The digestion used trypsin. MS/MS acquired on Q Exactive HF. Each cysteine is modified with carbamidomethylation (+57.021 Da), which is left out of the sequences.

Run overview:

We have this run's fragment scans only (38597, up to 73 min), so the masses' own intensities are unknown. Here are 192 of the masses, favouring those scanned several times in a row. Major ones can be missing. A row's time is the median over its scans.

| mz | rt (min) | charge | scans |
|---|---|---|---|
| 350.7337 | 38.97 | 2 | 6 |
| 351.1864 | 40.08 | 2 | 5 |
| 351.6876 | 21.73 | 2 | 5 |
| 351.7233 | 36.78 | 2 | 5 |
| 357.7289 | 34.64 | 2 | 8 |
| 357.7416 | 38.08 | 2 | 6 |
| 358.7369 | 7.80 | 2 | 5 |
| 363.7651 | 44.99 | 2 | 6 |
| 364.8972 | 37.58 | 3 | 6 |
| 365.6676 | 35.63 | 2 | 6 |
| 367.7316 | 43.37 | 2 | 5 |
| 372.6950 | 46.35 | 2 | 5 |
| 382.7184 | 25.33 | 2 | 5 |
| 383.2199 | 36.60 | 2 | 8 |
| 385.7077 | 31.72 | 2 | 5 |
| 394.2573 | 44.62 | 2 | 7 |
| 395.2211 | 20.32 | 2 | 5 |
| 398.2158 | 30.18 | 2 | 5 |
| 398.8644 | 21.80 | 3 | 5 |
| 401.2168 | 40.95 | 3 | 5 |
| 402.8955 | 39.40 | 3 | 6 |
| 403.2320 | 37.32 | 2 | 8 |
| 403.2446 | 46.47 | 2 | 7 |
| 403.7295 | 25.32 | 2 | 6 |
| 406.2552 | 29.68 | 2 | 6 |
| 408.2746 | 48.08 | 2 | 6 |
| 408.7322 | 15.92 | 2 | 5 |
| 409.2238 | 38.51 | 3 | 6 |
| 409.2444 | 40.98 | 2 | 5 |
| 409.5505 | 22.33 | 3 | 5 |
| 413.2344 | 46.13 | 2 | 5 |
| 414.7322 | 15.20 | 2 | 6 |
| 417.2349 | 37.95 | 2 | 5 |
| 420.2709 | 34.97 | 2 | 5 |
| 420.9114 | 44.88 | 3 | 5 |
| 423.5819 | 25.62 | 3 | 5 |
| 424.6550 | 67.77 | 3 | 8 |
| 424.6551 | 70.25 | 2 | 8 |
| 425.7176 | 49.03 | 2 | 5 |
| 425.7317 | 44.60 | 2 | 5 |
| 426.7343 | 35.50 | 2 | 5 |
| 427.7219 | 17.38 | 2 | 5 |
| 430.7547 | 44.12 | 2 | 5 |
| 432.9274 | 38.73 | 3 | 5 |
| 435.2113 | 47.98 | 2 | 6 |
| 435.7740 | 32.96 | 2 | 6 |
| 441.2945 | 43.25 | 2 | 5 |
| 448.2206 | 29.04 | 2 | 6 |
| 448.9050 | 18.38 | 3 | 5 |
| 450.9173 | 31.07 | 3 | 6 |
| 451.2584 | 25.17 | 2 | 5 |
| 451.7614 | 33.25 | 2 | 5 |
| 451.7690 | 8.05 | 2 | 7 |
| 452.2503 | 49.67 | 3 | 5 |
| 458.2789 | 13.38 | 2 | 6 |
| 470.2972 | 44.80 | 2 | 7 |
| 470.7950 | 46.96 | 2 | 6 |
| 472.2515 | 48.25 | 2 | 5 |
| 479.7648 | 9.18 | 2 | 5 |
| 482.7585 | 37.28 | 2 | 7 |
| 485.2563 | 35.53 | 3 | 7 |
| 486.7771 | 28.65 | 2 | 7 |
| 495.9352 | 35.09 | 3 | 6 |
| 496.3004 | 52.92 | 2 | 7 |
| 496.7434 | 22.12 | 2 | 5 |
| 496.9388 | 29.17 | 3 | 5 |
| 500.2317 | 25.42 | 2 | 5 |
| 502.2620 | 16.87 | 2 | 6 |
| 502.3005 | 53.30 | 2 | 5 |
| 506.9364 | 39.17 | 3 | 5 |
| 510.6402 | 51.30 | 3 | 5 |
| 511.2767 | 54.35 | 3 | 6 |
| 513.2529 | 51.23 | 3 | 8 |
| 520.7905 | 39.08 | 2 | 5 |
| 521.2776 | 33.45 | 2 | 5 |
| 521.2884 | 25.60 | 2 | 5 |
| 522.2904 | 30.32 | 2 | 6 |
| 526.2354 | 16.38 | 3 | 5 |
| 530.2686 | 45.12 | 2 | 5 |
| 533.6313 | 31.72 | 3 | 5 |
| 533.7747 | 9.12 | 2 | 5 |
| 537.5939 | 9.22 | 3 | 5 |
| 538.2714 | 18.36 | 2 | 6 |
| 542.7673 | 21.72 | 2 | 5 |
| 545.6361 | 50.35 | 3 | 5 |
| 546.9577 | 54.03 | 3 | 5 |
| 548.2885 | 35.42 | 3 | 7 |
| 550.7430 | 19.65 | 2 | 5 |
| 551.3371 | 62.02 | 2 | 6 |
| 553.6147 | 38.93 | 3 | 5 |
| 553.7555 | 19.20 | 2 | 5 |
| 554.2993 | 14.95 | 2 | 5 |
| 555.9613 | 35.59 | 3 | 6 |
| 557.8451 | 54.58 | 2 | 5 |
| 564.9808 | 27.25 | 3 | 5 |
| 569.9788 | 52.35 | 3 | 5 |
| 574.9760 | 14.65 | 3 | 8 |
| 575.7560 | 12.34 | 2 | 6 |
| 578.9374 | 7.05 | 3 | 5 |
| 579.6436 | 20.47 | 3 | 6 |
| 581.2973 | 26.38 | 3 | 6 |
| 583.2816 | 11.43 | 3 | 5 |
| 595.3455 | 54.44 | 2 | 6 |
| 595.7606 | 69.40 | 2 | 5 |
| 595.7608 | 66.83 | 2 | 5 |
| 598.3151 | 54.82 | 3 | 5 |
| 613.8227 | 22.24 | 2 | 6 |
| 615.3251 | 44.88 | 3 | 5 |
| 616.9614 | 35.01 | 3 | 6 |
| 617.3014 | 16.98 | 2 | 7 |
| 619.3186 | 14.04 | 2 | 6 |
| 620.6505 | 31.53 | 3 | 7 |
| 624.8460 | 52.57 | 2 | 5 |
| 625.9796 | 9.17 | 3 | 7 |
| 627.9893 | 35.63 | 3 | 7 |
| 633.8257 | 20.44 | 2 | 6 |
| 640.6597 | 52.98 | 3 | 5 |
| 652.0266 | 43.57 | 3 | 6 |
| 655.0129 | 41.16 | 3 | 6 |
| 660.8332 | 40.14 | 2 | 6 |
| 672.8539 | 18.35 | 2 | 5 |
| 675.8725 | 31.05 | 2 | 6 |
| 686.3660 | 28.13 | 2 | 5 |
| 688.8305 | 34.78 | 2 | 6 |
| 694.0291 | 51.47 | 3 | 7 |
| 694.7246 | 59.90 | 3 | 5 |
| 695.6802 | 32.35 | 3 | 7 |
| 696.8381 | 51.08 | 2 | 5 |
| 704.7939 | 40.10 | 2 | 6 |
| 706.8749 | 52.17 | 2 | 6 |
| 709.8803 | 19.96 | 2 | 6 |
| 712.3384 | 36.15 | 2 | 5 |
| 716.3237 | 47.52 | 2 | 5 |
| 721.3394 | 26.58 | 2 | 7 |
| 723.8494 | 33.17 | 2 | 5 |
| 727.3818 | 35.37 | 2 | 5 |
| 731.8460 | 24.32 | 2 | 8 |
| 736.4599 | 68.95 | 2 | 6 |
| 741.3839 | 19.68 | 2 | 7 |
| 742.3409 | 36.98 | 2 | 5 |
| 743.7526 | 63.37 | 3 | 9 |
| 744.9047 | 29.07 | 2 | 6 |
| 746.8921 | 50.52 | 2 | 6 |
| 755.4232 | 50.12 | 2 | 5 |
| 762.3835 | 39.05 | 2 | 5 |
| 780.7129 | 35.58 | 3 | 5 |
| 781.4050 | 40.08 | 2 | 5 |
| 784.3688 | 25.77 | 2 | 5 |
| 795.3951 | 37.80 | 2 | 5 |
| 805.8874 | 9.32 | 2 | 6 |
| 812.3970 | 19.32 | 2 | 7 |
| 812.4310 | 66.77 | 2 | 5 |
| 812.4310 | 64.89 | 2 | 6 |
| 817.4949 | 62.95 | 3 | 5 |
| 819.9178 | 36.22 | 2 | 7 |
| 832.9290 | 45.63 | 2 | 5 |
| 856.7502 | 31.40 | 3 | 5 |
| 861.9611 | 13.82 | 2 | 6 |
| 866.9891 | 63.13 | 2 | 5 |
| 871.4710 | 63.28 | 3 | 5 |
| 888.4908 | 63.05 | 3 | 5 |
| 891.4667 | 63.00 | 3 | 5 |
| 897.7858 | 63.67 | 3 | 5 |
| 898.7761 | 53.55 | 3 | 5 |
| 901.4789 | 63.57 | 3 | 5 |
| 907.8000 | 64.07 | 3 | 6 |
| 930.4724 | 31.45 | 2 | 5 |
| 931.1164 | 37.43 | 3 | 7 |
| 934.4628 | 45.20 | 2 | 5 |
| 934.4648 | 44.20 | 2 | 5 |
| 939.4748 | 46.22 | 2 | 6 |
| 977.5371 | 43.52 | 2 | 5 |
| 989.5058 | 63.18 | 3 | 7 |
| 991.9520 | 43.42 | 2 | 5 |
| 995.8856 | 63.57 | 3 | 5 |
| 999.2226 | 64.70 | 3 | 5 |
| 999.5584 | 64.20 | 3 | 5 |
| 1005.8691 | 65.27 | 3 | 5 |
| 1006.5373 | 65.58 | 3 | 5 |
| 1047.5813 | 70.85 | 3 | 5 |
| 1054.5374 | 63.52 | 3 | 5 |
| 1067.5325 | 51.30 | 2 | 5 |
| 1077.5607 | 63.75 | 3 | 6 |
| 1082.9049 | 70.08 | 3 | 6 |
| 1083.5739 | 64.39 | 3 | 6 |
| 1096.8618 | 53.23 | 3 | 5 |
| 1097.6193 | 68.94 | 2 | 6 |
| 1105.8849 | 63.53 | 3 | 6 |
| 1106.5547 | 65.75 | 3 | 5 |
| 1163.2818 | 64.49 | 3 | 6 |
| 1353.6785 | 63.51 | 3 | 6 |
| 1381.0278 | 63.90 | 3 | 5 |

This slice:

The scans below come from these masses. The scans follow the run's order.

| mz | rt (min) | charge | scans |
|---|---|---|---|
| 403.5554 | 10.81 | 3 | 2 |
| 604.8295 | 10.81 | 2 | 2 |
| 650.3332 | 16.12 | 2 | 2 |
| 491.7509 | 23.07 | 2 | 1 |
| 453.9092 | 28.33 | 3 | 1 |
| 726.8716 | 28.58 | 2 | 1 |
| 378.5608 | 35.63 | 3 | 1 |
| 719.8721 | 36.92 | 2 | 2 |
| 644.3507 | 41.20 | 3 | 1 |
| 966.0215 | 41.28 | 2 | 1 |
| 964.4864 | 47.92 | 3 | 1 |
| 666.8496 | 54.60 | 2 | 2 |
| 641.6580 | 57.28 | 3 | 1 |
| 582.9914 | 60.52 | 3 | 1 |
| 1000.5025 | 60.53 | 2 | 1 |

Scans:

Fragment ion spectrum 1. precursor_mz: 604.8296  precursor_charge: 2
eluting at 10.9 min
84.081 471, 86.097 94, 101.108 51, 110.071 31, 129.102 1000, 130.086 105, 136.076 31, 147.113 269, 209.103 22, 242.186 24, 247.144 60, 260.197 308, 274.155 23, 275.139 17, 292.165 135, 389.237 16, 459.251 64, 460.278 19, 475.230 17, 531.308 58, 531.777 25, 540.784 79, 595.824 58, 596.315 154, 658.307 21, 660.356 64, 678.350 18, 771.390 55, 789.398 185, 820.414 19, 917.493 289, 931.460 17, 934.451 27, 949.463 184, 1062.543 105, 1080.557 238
Leading candidate: KYKEEAAELK
Est. probability: 99%
Assignments:
- 84.081: K-NH3 immonium
- 86.097: L/I immonium
- 101.108: a1
- 129.102: y1-H2O
- 130.086: y1-NH3
- 136.076: Y immonium
- 147.113: y1
- 242.186: y2-H2O
- 260.197: y2
- 274.155: b2-H2O
- 275.139: b2-NH3
- 292.165: b2
- 389.237: y3
- 459.251: y8++
- 460.278: y4
- 475.230: b8++
- 531.308: y5
- 531.777: b9++
- 540.784: y9++
- 595.824: precursor-H2O++
- 596.315: precursor-NH3++
- 660.356: y6
- 678.350: b5
- 771.390: y7-H2O
- 789.398: y7
- 820.414: b7
- 917.493: y8
- 931.460: b8-H2O
- 949.463: b8
- 1062.543: b9
- 1080.557: y9

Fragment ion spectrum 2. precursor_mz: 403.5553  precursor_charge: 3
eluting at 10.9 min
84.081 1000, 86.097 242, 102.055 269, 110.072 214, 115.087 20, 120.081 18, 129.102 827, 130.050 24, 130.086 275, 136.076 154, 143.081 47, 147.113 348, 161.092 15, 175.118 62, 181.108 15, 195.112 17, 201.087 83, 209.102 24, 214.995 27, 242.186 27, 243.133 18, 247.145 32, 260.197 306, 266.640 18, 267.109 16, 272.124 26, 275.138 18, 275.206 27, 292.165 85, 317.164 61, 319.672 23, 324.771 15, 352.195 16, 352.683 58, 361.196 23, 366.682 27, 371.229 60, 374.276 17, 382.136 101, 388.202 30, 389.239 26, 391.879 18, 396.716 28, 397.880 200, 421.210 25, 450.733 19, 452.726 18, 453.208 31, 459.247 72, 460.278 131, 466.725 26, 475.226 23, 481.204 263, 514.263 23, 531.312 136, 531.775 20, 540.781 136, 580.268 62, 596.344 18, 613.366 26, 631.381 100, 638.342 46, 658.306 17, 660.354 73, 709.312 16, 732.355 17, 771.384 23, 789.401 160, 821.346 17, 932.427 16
Same neutral mass as scan 1, in a different charge state and at about the same time. Recurring here: that scan's y2, y3, y4, y5, y6, y7, y8++ and y9++.
Leading candidate: KYKEEAAELK
Est. probability: 99%
Assignments:
- 84.081: K-NH3 immonium
- 86.097: L/I immonium
- 102.055: E immonium
- 115.087: AA-CO internal
- 129.102: y1-H2O
- 130.086: y1-NH3
- 136.076: Y immonium
- 143.081: AA internal
- 147.113: y1
- 201.087: EA internal
- 242.186: y2-H2O
- 243.133: EL internal
- 260.197: y2
- 266.640: b4-NH3++
- 272.124: EAA internal
- 275.138: b2-NH3
- 292.165: b2
- 366.682: b6-NH3++
- 371.229: y3-H2O
- 389.239: y3
- 397.880: precursor-NH3+++
- 421.210: YKE internal
- 450.733: y8-NH3++
- 459.247: y8++
- 460.278: y4
- 466.725: b8-NH3++
- 531.312: y5
- 531.775: b9++
- 540.781: y9++
- 660.354: y6
- 732.355: b6-NH3
- 771.384: y7-H2O
- 789.401: y7
- 932.427: b8-NH3

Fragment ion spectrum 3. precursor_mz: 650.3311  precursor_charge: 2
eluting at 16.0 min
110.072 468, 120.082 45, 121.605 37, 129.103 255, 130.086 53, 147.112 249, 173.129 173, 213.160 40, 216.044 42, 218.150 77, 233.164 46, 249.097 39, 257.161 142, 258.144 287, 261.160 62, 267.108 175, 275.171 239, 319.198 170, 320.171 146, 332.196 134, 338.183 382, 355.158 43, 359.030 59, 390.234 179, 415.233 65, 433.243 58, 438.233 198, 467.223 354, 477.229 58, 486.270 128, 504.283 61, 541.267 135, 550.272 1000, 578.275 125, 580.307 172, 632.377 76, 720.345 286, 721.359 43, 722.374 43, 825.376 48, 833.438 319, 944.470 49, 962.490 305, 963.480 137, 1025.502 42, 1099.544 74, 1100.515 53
Leading candidate: SIHELAATSDQK
Est. probability: 99%
Assignments:
- 110.072: H immonium
- 129.103: y1-H2O
- 130.086: y1-NH3
- 147.112: y1
- 173.129: a2
- 249.097: HE-H2O internal
- 257.161: y2-H2O
- 258.144: y2-NH3
- 267.108: HE internal
- 275.171: y2
- 320.171: b3-H2O
- 338.183: b3
- 467.223: b4
- 477.229: y4
- 541.267: y10-H2O++
- 550.272: y10++
- 578.275: y5
- 580.307: b5
- 720.345: y7
- 722.374: b7
- 833.438: y8
- 944.470: y9-H2O
- 962.490: y9
- 1025.502: b10
- 1099.544: y10

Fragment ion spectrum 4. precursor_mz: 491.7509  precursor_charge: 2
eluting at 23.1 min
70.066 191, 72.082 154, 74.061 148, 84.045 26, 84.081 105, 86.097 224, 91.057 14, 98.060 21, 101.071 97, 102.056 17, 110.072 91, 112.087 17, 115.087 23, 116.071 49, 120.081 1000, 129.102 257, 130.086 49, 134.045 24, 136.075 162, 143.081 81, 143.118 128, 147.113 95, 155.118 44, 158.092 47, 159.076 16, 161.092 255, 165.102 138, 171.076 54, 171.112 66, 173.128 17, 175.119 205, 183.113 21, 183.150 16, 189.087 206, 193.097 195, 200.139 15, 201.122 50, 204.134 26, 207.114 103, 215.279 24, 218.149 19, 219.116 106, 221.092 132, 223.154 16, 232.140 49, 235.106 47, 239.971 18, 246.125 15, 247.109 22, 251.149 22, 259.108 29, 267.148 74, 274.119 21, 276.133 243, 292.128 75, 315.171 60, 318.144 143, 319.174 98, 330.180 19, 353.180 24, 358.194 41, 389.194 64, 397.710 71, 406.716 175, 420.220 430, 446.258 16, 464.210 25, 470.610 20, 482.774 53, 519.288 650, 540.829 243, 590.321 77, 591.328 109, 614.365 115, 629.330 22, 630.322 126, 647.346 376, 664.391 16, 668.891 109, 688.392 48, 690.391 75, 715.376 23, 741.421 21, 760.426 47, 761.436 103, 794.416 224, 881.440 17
Leading candidate: TSFQVTSGR
Est. probability: 99%
Assignments:
- 72.082: V immonium
- 74.061: a1
- 84.045: Q-NH3 immonium
- 101.071: Q immonium
- 112.087: R-NH3 immonium
- 120.081: F immonium
- 158.092: y1-NH3
- 161.092: a2
- 171.076: b2-H2O
- 173.128: VT-CO internal
- 175.119: y1
- 183.113: VT-H2O internal
- 189.087: b2
- 201.122: VT internal
- 207.114: SF-CO internal
- 232.140: y2
- 235.106: SF internal
- 276.133: FQ internal
- 315.171: y6-H2O++
- 318.144: b3-H2O
- 319.174: y3
- 389.194: y7-NH3++
- 397.710: y7++
- 420.220: y4
- 464.210: b4
- 519.288: y5
- 629.330: y6-H2O
- 630.322: y6-NH3
- 647.346: y6
- 794.416: y7
- 881.440: y8

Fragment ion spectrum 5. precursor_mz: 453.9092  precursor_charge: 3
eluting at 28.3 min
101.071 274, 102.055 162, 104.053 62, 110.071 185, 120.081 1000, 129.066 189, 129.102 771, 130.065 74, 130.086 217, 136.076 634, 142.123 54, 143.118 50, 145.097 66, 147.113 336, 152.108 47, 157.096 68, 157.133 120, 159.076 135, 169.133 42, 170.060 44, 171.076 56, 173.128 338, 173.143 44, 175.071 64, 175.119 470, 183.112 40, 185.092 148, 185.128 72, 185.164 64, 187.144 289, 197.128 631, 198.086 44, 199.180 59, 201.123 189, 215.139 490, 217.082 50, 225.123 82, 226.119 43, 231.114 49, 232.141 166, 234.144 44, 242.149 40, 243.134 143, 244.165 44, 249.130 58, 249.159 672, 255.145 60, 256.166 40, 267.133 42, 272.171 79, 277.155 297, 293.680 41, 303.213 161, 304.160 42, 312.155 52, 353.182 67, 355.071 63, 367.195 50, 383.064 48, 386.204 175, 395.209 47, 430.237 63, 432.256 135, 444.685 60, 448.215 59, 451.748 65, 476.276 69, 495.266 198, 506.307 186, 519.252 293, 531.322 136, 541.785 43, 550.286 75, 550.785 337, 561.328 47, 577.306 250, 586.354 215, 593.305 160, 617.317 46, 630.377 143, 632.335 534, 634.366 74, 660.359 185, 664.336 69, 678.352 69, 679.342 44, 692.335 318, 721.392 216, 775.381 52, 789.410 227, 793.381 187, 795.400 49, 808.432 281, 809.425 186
Leading candidate: EIQSLEEVEKR
Est. probability: 95%
Assignments:
- 101.071: Q immonium
- 102.055: a1
- 152.108: y2++
- 175.119: y1
- 215.139: a2
- 225.123: b2-H2O
- 243.134: b2
- 303.213: y2
- 353.182: b3-H2O
- 386.204: y6-H2O++
- 395.209: y6++
- 432.256: y3
- 451.748: y7++
- 495.266: y8++
- 531.322: y4
- 550.286: y9-H2O++
- 550.785: y9-NH3++
- 593.305: b10++
- 660.359: y5
- 789.410: y6

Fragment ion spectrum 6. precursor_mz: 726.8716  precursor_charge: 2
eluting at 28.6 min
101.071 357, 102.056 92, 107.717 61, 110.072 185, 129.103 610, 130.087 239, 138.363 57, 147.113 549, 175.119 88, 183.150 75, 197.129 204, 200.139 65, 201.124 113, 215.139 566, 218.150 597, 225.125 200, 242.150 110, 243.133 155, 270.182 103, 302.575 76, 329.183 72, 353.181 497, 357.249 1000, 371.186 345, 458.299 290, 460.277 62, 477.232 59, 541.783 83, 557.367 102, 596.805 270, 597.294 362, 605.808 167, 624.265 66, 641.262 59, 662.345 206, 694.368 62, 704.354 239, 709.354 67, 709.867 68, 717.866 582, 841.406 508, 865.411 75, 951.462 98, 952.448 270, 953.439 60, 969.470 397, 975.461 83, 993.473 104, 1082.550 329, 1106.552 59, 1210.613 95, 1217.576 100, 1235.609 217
Leading candidate: EIQLQHDELEAK
Est. probability: 75%
Assignments:
- 101.071: Q immonium
- 102.056: a1
- 110.072: H immonium
- 129.103: y1-H2O
- 130.087: y1-NH3
- 147.113: y1
- 200.139: y2-H2O
- 201.124: y2-NH3
- 215.139: a2
- 218.150: y2
- 225.125: b2-H2O
- 242.150: IQ internal
- 243.133: b2
- 329.183: y3-H2O
- 353.181: b3-H2O
- 371.186: b3
- 460.277: y4
- 541.783: y9++
- 596.805: y10-H2O++
- 597.294: y10-NH3++
- 605.808: y10++
- 662.345: y11++
- 704.354: y6
- 717.866: precursor-H2O++
- 841.406: y7
- 951.462: y8-H2O
- 952.448: y8-NH3
- 969.470: y8
- 975.461: b8-H2O
- 993.473: b8
- 1082.550: y9
- 1106.552: b9
- 1210.613: y10
- 1217.576: b10-H2O
- 1235.609: b10

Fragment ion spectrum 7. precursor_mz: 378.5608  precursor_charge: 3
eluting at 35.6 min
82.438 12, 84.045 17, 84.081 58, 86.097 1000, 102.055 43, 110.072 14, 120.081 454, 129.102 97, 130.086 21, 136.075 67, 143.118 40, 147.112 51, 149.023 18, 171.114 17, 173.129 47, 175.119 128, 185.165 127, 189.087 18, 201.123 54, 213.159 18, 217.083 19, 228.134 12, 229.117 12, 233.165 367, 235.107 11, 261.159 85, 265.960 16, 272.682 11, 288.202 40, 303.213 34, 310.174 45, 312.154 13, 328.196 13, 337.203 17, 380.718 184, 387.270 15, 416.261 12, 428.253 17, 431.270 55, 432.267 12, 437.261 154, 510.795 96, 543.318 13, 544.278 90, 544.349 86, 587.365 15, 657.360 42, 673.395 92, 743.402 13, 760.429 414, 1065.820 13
Leading candidate: IFLSELKQR
Est. probability: 99%
Assignments:
- 84.045: E-H2O immonium
- 84.081: K-NH3 immonium
- 86.097: L/I immonium
- 102.055: E immonium
- 120.081: F immonium
- 173.129: LS-CO internal
- 175.119: y1
- 189.087: SE-CO internal
- 201.123: LS internal
- 217.083: SE internal
- 233.165: a2
- 261.159: b2
- 272.682: y4++
- 328.196: y5-H2O++
- 337.203: y5++
- 380.718: y6++
- 428.253: y7-H2O++
- 431.270: y3
- 437.261: y7++
- 510.795: y8++
- 673.395: y5
- 743.402: y6-NH3
- 760.429: y6

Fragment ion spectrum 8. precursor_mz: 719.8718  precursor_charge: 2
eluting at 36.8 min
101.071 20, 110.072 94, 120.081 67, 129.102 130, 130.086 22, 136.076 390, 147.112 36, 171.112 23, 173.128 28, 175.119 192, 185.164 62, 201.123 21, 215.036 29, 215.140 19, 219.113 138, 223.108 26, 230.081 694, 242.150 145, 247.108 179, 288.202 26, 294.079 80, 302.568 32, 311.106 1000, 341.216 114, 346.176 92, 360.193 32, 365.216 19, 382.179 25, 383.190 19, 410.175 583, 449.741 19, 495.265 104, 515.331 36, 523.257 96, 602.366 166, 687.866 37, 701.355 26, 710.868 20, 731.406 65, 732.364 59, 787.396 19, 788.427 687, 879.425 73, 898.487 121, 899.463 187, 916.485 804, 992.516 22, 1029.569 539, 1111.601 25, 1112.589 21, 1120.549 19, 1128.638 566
Leading candidate: YM[Oxidation]VIQGESGAVIR
Est. probability: 99%
Assignments:
- 101.071: Q immonium
- 136.076: Y immonium
- 171.112: AV internal
- 175.119: y1
- 242.150: IQ internal
- 247.108: b2-CH4SO
- 288.202: y2
- 311.106: b2
- 341.216: VIQ internal
- 346.176: b3-CH4SO
- 360.193: M[Oxidation]VI internal
- 382.179: a3
- 410.175: b3
- 449.741: y9-H2O++
- 495.265: a4
- 515.331: y5
- 523.257: b4
- 602.366: y6
- 710.868: precursor-H2O++
- 731.406: y7
- 788.427: y8
- 899.463: y9-NH3
- 916.485: y9
- 1029.569: y10
- 1111.601: y11-NH3
- 1128.638: y11

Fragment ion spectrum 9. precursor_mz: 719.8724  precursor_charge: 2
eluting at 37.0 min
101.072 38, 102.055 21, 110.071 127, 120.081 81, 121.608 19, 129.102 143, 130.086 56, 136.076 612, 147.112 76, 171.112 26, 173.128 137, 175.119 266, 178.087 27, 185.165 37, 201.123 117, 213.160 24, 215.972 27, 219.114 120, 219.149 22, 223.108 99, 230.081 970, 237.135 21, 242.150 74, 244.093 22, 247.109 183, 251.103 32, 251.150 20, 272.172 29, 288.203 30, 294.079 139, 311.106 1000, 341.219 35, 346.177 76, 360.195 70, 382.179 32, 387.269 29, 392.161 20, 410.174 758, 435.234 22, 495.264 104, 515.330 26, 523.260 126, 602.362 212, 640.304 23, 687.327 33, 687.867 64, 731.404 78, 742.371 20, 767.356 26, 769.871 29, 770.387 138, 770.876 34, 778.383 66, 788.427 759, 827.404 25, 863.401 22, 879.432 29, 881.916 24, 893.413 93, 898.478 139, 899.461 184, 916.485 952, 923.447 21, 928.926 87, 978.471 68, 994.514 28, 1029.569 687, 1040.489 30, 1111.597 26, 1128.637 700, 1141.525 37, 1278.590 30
The same precursor as scan 8 and at about the same time. Recurring here: that scan's y2, y5, y6, y7, y8, y9, y10 and y11.
Leading candidate: YM[Oxidation]VIQGESGAVIR
Est. probability: 99%
Assignments:
- 101.072: Q immonium
- 102.055: E immonium
- 136.076: Y immonium
- 171.112: AV internal
- 175.119: y1
- 185.165: VI-CO internal
- 213.160: VI internal
- 242.150: IQ internal
- 247.109: b2-CH4SO
- 288.203: y2
- 311.106: b2
- 341.219: VIQ internal
- 346.177: b3-CH4SO
- 360.195: M[Oxidation]VI internal
- 382.179: a3
- 387.269: y3
- 392.161: b3-H2O
- 410.174: b3
- 495.264: a4
- 515.330: y5
- 523.260: b4
- 602.362: y6
- 731.404: y7
- 788.427: y8
- 898.478: y9-H2O
- 899.461: y9-NH3
- 916.485: y9
- 1029.569: y10
- 1128.637: y11

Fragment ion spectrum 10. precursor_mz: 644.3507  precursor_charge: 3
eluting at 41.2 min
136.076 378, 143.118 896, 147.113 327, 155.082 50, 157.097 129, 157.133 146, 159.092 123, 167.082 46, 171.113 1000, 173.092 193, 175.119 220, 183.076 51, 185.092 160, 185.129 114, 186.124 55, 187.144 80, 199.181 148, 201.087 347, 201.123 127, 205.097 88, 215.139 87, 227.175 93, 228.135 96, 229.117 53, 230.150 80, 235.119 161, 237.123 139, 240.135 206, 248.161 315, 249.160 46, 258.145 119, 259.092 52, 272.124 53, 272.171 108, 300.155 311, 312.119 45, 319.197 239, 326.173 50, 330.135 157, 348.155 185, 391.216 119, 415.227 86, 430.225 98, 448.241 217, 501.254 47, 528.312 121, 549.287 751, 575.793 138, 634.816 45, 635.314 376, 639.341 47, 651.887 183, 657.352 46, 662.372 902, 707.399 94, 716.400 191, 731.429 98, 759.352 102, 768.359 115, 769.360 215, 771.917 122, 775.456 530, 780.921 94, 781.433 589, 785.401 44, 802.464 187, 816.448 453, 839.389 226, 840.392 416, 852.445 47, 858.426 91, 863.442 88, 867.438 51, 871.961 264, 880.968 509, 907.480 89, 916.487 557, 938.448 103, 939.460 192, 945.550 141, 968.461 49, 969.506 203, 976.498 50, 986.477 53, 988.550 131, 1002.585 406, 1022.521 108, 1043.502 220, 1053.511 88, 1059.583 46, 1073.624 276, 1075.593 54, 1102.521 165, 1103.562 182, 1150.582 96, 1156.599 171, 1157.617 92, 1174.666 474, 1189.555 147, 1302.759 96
Leading candidate: VAEAEEKTAGGLLLTEATK
Est. probability: 99%
Assignments:
- 143.118: a2
- 147.113: y1
- 155.082: TA-H2O internal
- 171.113: b2
- 173.092: TA internal
- 183.076: AE-H2O internal
- 187.144: LT-CO internal
- 199.181: LL-CO internal
- 201.087: AE internal
- 215.139: LT internal
- 227.175: LL internal
- 228.135: GGL internal
- 230.150: y2-H2O
- 240.135: EK-H2O internal
- 248.161: y2
- 258.145: EK internal
- 259.092: EE internal
- 272.124: AEA internal
- 300.155: b3
- 319.197: y3
- 430.225: y4-H2O
- 448.241: y4
- 528.312: y11-H2O++
- 549.287: y5
- 651.887: y13++
- 662.372: y6
- 707.399: y14-H2O++
- 716.400: y14++
- 771.917: y15-H2O++
- 775.456: y7
- 780.921: y15++
- 816.448: y16++
- 858.426: b8
- 871.961: y17-H2O++
- 880.968: y17++
- 907.480: y18-H2O++
- 916.487: y18++
- 945.550: y9
- 968.461: b10-H2O
- 986.477: b10
- 1002.585: y10
- 1043.502: b11
- 1073.624: y11
- 1156.599: b12
- 1174.666: y12
- 1302.759: y13

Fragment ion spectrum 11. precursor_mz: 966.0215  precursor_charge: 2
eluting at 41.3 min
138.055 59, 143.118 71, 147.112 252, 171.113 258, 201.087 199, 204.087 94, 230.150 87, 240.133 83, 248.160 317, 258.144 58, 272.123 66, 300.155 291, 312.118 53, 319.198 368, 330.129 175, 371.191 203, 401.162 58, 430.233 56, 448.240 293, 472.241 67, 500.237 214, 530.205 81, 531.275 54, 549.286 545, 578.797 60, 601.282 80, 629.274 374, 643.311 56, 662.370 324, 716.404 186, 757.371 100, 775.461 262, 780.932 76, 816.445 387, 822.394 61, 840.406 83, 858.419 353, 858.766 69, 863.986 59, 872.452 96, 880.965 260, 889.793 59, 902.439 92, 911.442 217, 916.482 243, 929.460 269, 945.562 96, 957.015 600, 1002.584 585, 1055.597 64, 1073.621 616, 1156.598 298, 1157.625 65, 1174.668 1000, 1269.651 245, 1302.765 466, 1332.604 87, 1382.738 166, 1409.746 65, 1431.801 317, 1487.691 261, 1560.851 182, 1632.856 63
Same neutral mass as scan 10, in a different charge state and at about the same time. Shared peaks include that scan's y11, y12, y13, y14++, y15++, y16++, y17++ and y18++.
Leading candidate: VAEAEEKTAGGLLLTEATK
Est. probability: 99%
Assignments:
- 143.118: a2
- 147.112: y1
- 171.113: b2
- 201.087: AE internal
- 230.150: y2-H2O
- 240.133: EK-H2O internal
- 248.160: y2
- 258.144: EK internal
- 272.123: AEA internal
- 300.155: b3
- 312.118: EAE-H2O internal
- 319.198: y3
- 330.129: EAE internal
- 371.191: b4
- 430.233: y4-H2O
- 448.240: y4
- 472.241: a5
- 500.237: b5
- 531.275: y5-H2O
- 549.286: y5
- 578.797: b12++
- 601.282: a6
- 629.274: b6
- 662.370: y6
- 716.404: y14++
- 757.371: b7
- 775.461: y7
- 780.932: y15++
- 816.445: y16++
- 840.406: b8-H2O
- 858.419: b8
- 872.452: y17-NH3++
- 880.965: y17++
- 911.442: b9-H2O
- 916.482: y18++
- 929.460: b9
- 945.562: y9
- 957.015: precursor-H2O++
- 1002.584: y10
- 1055.597: y11-H2O
- 1073.621: y11
- 1156.598: b12
- 1157.625: y12-NH3
- 1174.668: y12
- 1269.651: b13
- 1302.765: y13
- 1382.738: b14
- 1431.801: y14
- 1560.851: y15

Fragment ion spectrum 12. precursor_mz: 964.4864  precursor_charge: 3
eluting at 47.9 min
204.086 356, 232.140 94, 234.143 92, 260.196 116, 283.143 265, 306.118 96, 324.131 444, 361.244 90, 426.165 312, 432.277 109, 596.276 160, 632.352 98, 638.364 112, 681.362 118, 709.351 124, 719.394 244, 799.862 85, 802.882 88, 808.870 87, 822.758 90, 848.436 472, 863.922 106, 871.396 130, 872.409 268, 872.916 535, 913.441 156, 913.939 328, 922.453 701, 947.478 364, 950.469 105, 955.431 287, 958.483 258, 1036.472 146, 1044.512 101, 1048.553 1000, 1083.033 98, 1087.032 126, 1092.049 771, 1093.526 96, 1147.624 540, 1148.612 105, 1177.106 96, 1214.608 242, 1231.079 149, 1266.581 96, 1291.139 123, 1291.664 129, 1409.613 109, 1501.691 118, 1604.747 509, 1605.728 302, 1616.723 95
Leading candidate: YFDLGLPHRDATDDKVTVESAEATLK
Est. probability: 99%
Assignments:
- 260.196: y2
- 283.143: a2
- 361.244: y3
- 426.165: b3
- 432.277: y4
- 596.276: b5
- 632.352: y6
- 638.364: y12++
- 681.362: a6
- 709.351: b6
- 719.394: y7
- 799.862: b14-H2O++
- 808.870: b14++
- 848.436: y8
- 863.922: b15-H2O++
- 872.916: b15++
- 913.441: b16-H2O++
- 913.939: b16-NH3++
- 922.453: b16++
- 958.483: precursor-H2O+++
- 1048.553: y10
- 1083.033: y20-H2O++
- 1087.032: b19++
- 1092.049: y20++
- 1147.624: y11
- 1148.612: y21++
- 1177.106: y22++
- 1214.608: b10
- 1291.139: y24++
- 1501.691: b13
- 1616.723: b14

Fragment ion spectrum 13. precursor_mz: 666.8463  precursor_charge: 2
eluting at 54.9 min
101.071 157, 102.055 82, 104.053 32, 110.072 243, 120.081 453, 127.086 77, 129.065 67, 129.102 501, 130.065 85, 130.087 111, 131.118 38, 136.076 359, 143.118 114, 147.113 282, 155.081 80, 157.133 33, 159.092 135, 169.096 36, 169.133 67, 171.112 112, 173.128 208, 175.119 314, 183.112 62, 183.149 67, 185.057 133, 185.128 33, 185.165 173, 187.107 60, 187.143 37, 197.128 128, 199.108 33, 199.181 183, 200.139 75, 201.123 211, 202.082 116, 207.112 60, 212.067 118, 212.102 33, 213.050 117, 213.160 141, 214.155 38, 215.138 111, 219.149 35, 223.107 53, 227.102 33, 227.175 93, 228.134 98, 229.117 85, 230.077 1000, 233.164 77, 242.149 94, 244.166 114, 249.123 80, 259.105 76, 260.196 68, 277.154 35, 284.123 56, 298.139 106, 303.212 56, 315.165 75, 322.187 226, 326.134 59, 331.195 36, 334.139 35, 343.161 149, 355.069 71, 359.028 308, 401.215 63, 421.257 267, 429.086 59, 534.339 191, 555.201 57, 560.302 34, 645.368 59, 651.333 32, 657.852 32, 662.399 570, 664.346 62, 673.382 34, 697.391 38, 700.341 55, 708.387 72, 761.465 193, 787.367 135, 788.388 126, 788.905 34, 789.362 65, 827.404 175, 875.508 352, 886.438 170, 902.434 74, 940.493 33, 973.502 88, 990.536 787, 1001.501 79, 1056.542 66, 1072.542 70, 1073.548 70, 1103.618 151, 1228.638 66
Leading candidate: DNIDNVQIVFR
Est. probability: 99%
Assignments:
- 101.071: Q immonium
- 120.081: F immonium
- 175.119: y1
- 185.165: IV-CO internal
- 200.139: NI-CO internal
- 201.123: ID-CO internal
- 202.082: a2
- 212.067: b2-H2O
- 213.050: b2-NH3
- 213.160: IV internal
- 214.155: QI-CO internal
- 228.134: NI internal
- 229.117: ID internal
- 230.077: b2
- 242.149: QI internal
- 315.165: a3
- 322.187: y2
- 326.134: b3-NH3
- 343.161: b3
- 421.257: y3
- 534.339: y4
- 555.201: b5-NH3
- 645.368: y5-NH3
- 662.399: y5
- 761.465: y6
- 875.508: y7
- 973.502: y8-NH3
- 990.536: y8
- 1103.618: y9

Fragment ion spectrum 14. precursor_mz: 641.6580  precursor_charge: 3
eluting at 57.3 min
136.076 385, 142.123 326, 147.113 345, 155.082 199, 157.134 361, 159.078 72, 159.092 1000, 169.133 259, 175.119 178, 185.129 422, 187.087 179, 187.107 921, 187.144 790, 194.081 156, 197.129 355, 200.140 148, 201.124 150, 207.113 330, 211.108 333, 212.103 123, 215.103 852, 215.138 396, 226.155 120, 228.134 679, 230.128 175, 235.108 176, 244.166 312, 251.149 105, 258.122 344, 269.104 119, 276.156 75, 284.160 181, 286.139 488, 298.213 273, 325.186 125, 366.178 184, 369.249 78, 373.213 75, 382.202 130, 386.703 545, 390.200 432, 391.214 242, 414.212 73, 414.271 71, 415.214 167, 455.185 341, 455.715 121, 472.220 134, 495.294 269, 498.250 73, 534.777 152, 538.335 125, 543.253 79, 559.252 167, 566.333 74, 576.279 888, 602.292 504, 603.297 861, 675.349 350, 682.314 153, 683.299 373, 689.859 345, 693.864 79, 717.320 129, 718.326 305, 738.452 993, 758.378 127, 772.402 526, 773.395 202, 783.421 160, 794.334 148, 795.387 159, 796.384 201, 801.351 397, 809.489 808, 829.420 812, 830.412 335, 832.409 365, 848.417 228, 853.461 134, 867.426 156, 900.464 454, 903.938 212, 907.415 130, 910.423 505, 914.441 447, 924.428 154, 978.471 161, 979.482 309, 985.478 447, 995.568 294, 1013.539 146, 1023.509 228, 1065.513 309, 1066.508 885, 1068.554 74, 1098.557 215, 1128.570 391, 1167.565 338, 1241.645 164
Leading candidate: no reliable match

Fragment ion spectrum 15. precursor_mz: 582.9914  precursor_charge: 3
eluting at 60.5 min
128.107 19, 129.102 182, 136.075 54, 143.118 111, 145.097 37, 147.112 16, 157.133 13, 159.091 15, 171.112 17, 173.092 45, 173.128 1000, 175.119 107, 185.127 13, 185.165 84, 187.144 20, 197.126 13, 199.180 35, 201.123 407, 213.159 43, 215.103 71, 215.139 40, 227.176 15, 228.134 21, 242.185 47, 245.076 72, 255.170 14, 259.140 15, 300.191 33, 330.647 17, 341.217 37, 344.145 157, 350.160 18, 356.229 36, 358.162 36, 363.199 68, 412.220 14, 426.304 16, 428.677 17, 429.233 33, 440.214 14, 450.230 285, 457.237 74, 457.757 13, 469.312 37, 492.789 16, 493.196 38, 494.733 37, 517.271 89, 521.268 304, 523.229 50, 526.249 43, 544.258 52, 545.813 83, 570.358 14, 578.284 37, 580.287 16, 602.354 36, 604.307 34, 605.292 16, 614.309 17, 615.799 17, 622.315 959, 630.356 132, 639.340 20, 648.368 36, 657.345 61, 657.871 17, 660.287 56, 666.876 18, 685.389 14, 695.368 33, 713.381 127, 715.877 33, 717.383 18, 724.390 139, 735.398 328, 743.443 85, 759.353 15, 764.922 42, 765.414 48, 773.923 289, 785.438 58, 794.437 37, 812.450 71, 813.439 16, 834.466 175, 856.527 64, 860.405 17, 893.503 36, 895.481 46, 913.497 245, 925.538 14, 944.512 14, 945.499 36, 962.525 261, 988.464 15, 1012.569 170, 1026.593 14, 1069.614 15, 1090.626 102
Leading candidate: SIVDEIKQVLTASSSR[Methyl]
Est. probability: 90%
Assignments:
- 145.097: TA-CO internal
- 173.092: TA internal
- 173.128: a2
- 185.165: IV-CO internal
- 187.144: LT-CO internal
- 197.126: LT-H2O internal
- 201.123: b2
- 213.159: IV internal
- 215.103: VD internal
- 215.139: LT internal
- 228.134: QV internal
- 242.185: IK internal
- 245.076: DE internal
- 259.140: y2-NH3
- 300.191: b3
- 341.217: QVL internal
- 344.145: VDE internal
- 356.229: KQV internal
- 358.162: DEI internal
- 363.199: y3
- 450.230: y4
- 469.312: IKQV internal
- 521.268: y5
- 526.249: b5-H2O
- 544.258: b5
- 545.813: y10++
- 602.354: y11++
- 604.307: y6-H2O
- 605.292: y6-NH3
- 622.315: y6
- 639.340: b6-H2O
- 657.345: b6
- 657.871: y12-H2O++
- 666.876: y12++
- 715.877: y13-NH3++
- 717.383: y7-H2O
- 724.390: y13++
- 735.398: y7
- 764.922: y14-H2O++
- 765.414: y14-NH3++
- 773.923: y14++
- 785.438: b7
- 834.466: y8
- 895.481: b8-H2O
- 913.497: b8
- 944.512: y9-H2O
- 945.499: y9-NH3
- 962.525: y9
- 1012.569: b9
- 1090.626: y10

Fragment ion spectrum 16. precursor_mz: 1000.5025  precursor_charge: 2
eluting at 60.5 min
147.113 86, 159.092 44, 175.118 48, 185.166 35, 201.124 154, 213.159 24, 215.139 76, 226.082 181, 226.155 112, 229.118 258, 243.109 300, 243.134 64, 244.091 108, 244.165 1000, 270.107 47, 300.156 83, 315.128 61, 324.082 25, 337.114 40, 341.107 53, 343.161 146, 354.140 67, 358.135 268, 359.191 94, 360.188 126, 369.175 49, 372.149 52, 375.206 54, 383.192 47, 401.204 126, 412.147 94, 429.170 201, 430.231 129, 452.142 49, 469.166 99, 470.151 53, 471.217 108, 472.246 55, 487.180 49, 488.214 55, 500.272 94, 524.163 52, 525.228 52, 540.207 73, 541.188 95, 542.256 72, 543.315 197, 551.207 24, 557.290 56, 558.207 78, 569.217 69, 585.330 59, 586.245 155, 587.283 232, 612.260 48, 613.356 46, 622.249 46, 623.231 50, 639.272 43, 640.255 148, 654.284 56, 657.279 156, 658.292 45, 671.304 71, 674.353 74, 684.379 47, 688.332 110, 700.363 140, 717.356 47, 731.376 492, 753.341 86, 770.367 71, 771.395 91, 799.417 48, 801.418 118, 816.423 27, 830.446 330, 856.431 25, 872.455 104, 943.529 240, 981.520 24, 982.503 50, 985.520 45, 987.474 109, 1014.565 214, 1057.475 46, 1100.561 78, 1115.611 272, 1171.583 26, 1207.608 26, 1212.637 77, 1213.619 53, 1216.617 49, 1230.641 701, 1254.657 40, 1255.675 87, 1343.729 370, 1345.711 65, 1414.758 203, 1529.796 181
Leading candidate: not identified

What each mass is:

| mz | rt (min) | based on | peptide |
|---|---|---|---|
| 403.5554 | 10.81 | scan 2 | KYKEEAAELK |
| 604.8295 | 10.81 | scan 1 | KYKEEAAELK |
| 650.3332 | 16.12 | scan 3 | SIHELAATSDQK |
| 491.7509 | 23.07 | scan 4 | TSFQVTSGR |
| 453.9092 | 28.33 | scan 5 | EIQSLEEVEKR |
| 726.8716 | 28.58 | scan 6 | EIQLQHDELEAK (uncertain) |
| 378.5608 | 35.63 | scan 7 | IFLSELKQR |
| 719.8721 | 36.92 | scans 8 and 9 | YM[Oxidation]VIQGESGAVIR |
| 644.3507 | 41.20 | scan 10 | VAEAEEKTAGGLLLTEATK |
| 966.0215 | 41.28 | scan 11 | VAEAEEKTAGGLLLTEATK |
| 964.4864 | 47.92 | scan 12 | YFDLGLPHRDATDDKVTVESAEATLK |
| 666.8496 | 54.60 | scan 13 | DNIDNVQIVFR |
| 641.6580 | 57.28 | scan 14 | unknown |
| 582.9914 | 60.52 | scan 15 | SIVDEIKQVLTASSSR[Methyl] |
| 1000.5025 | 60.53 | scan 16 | unknown |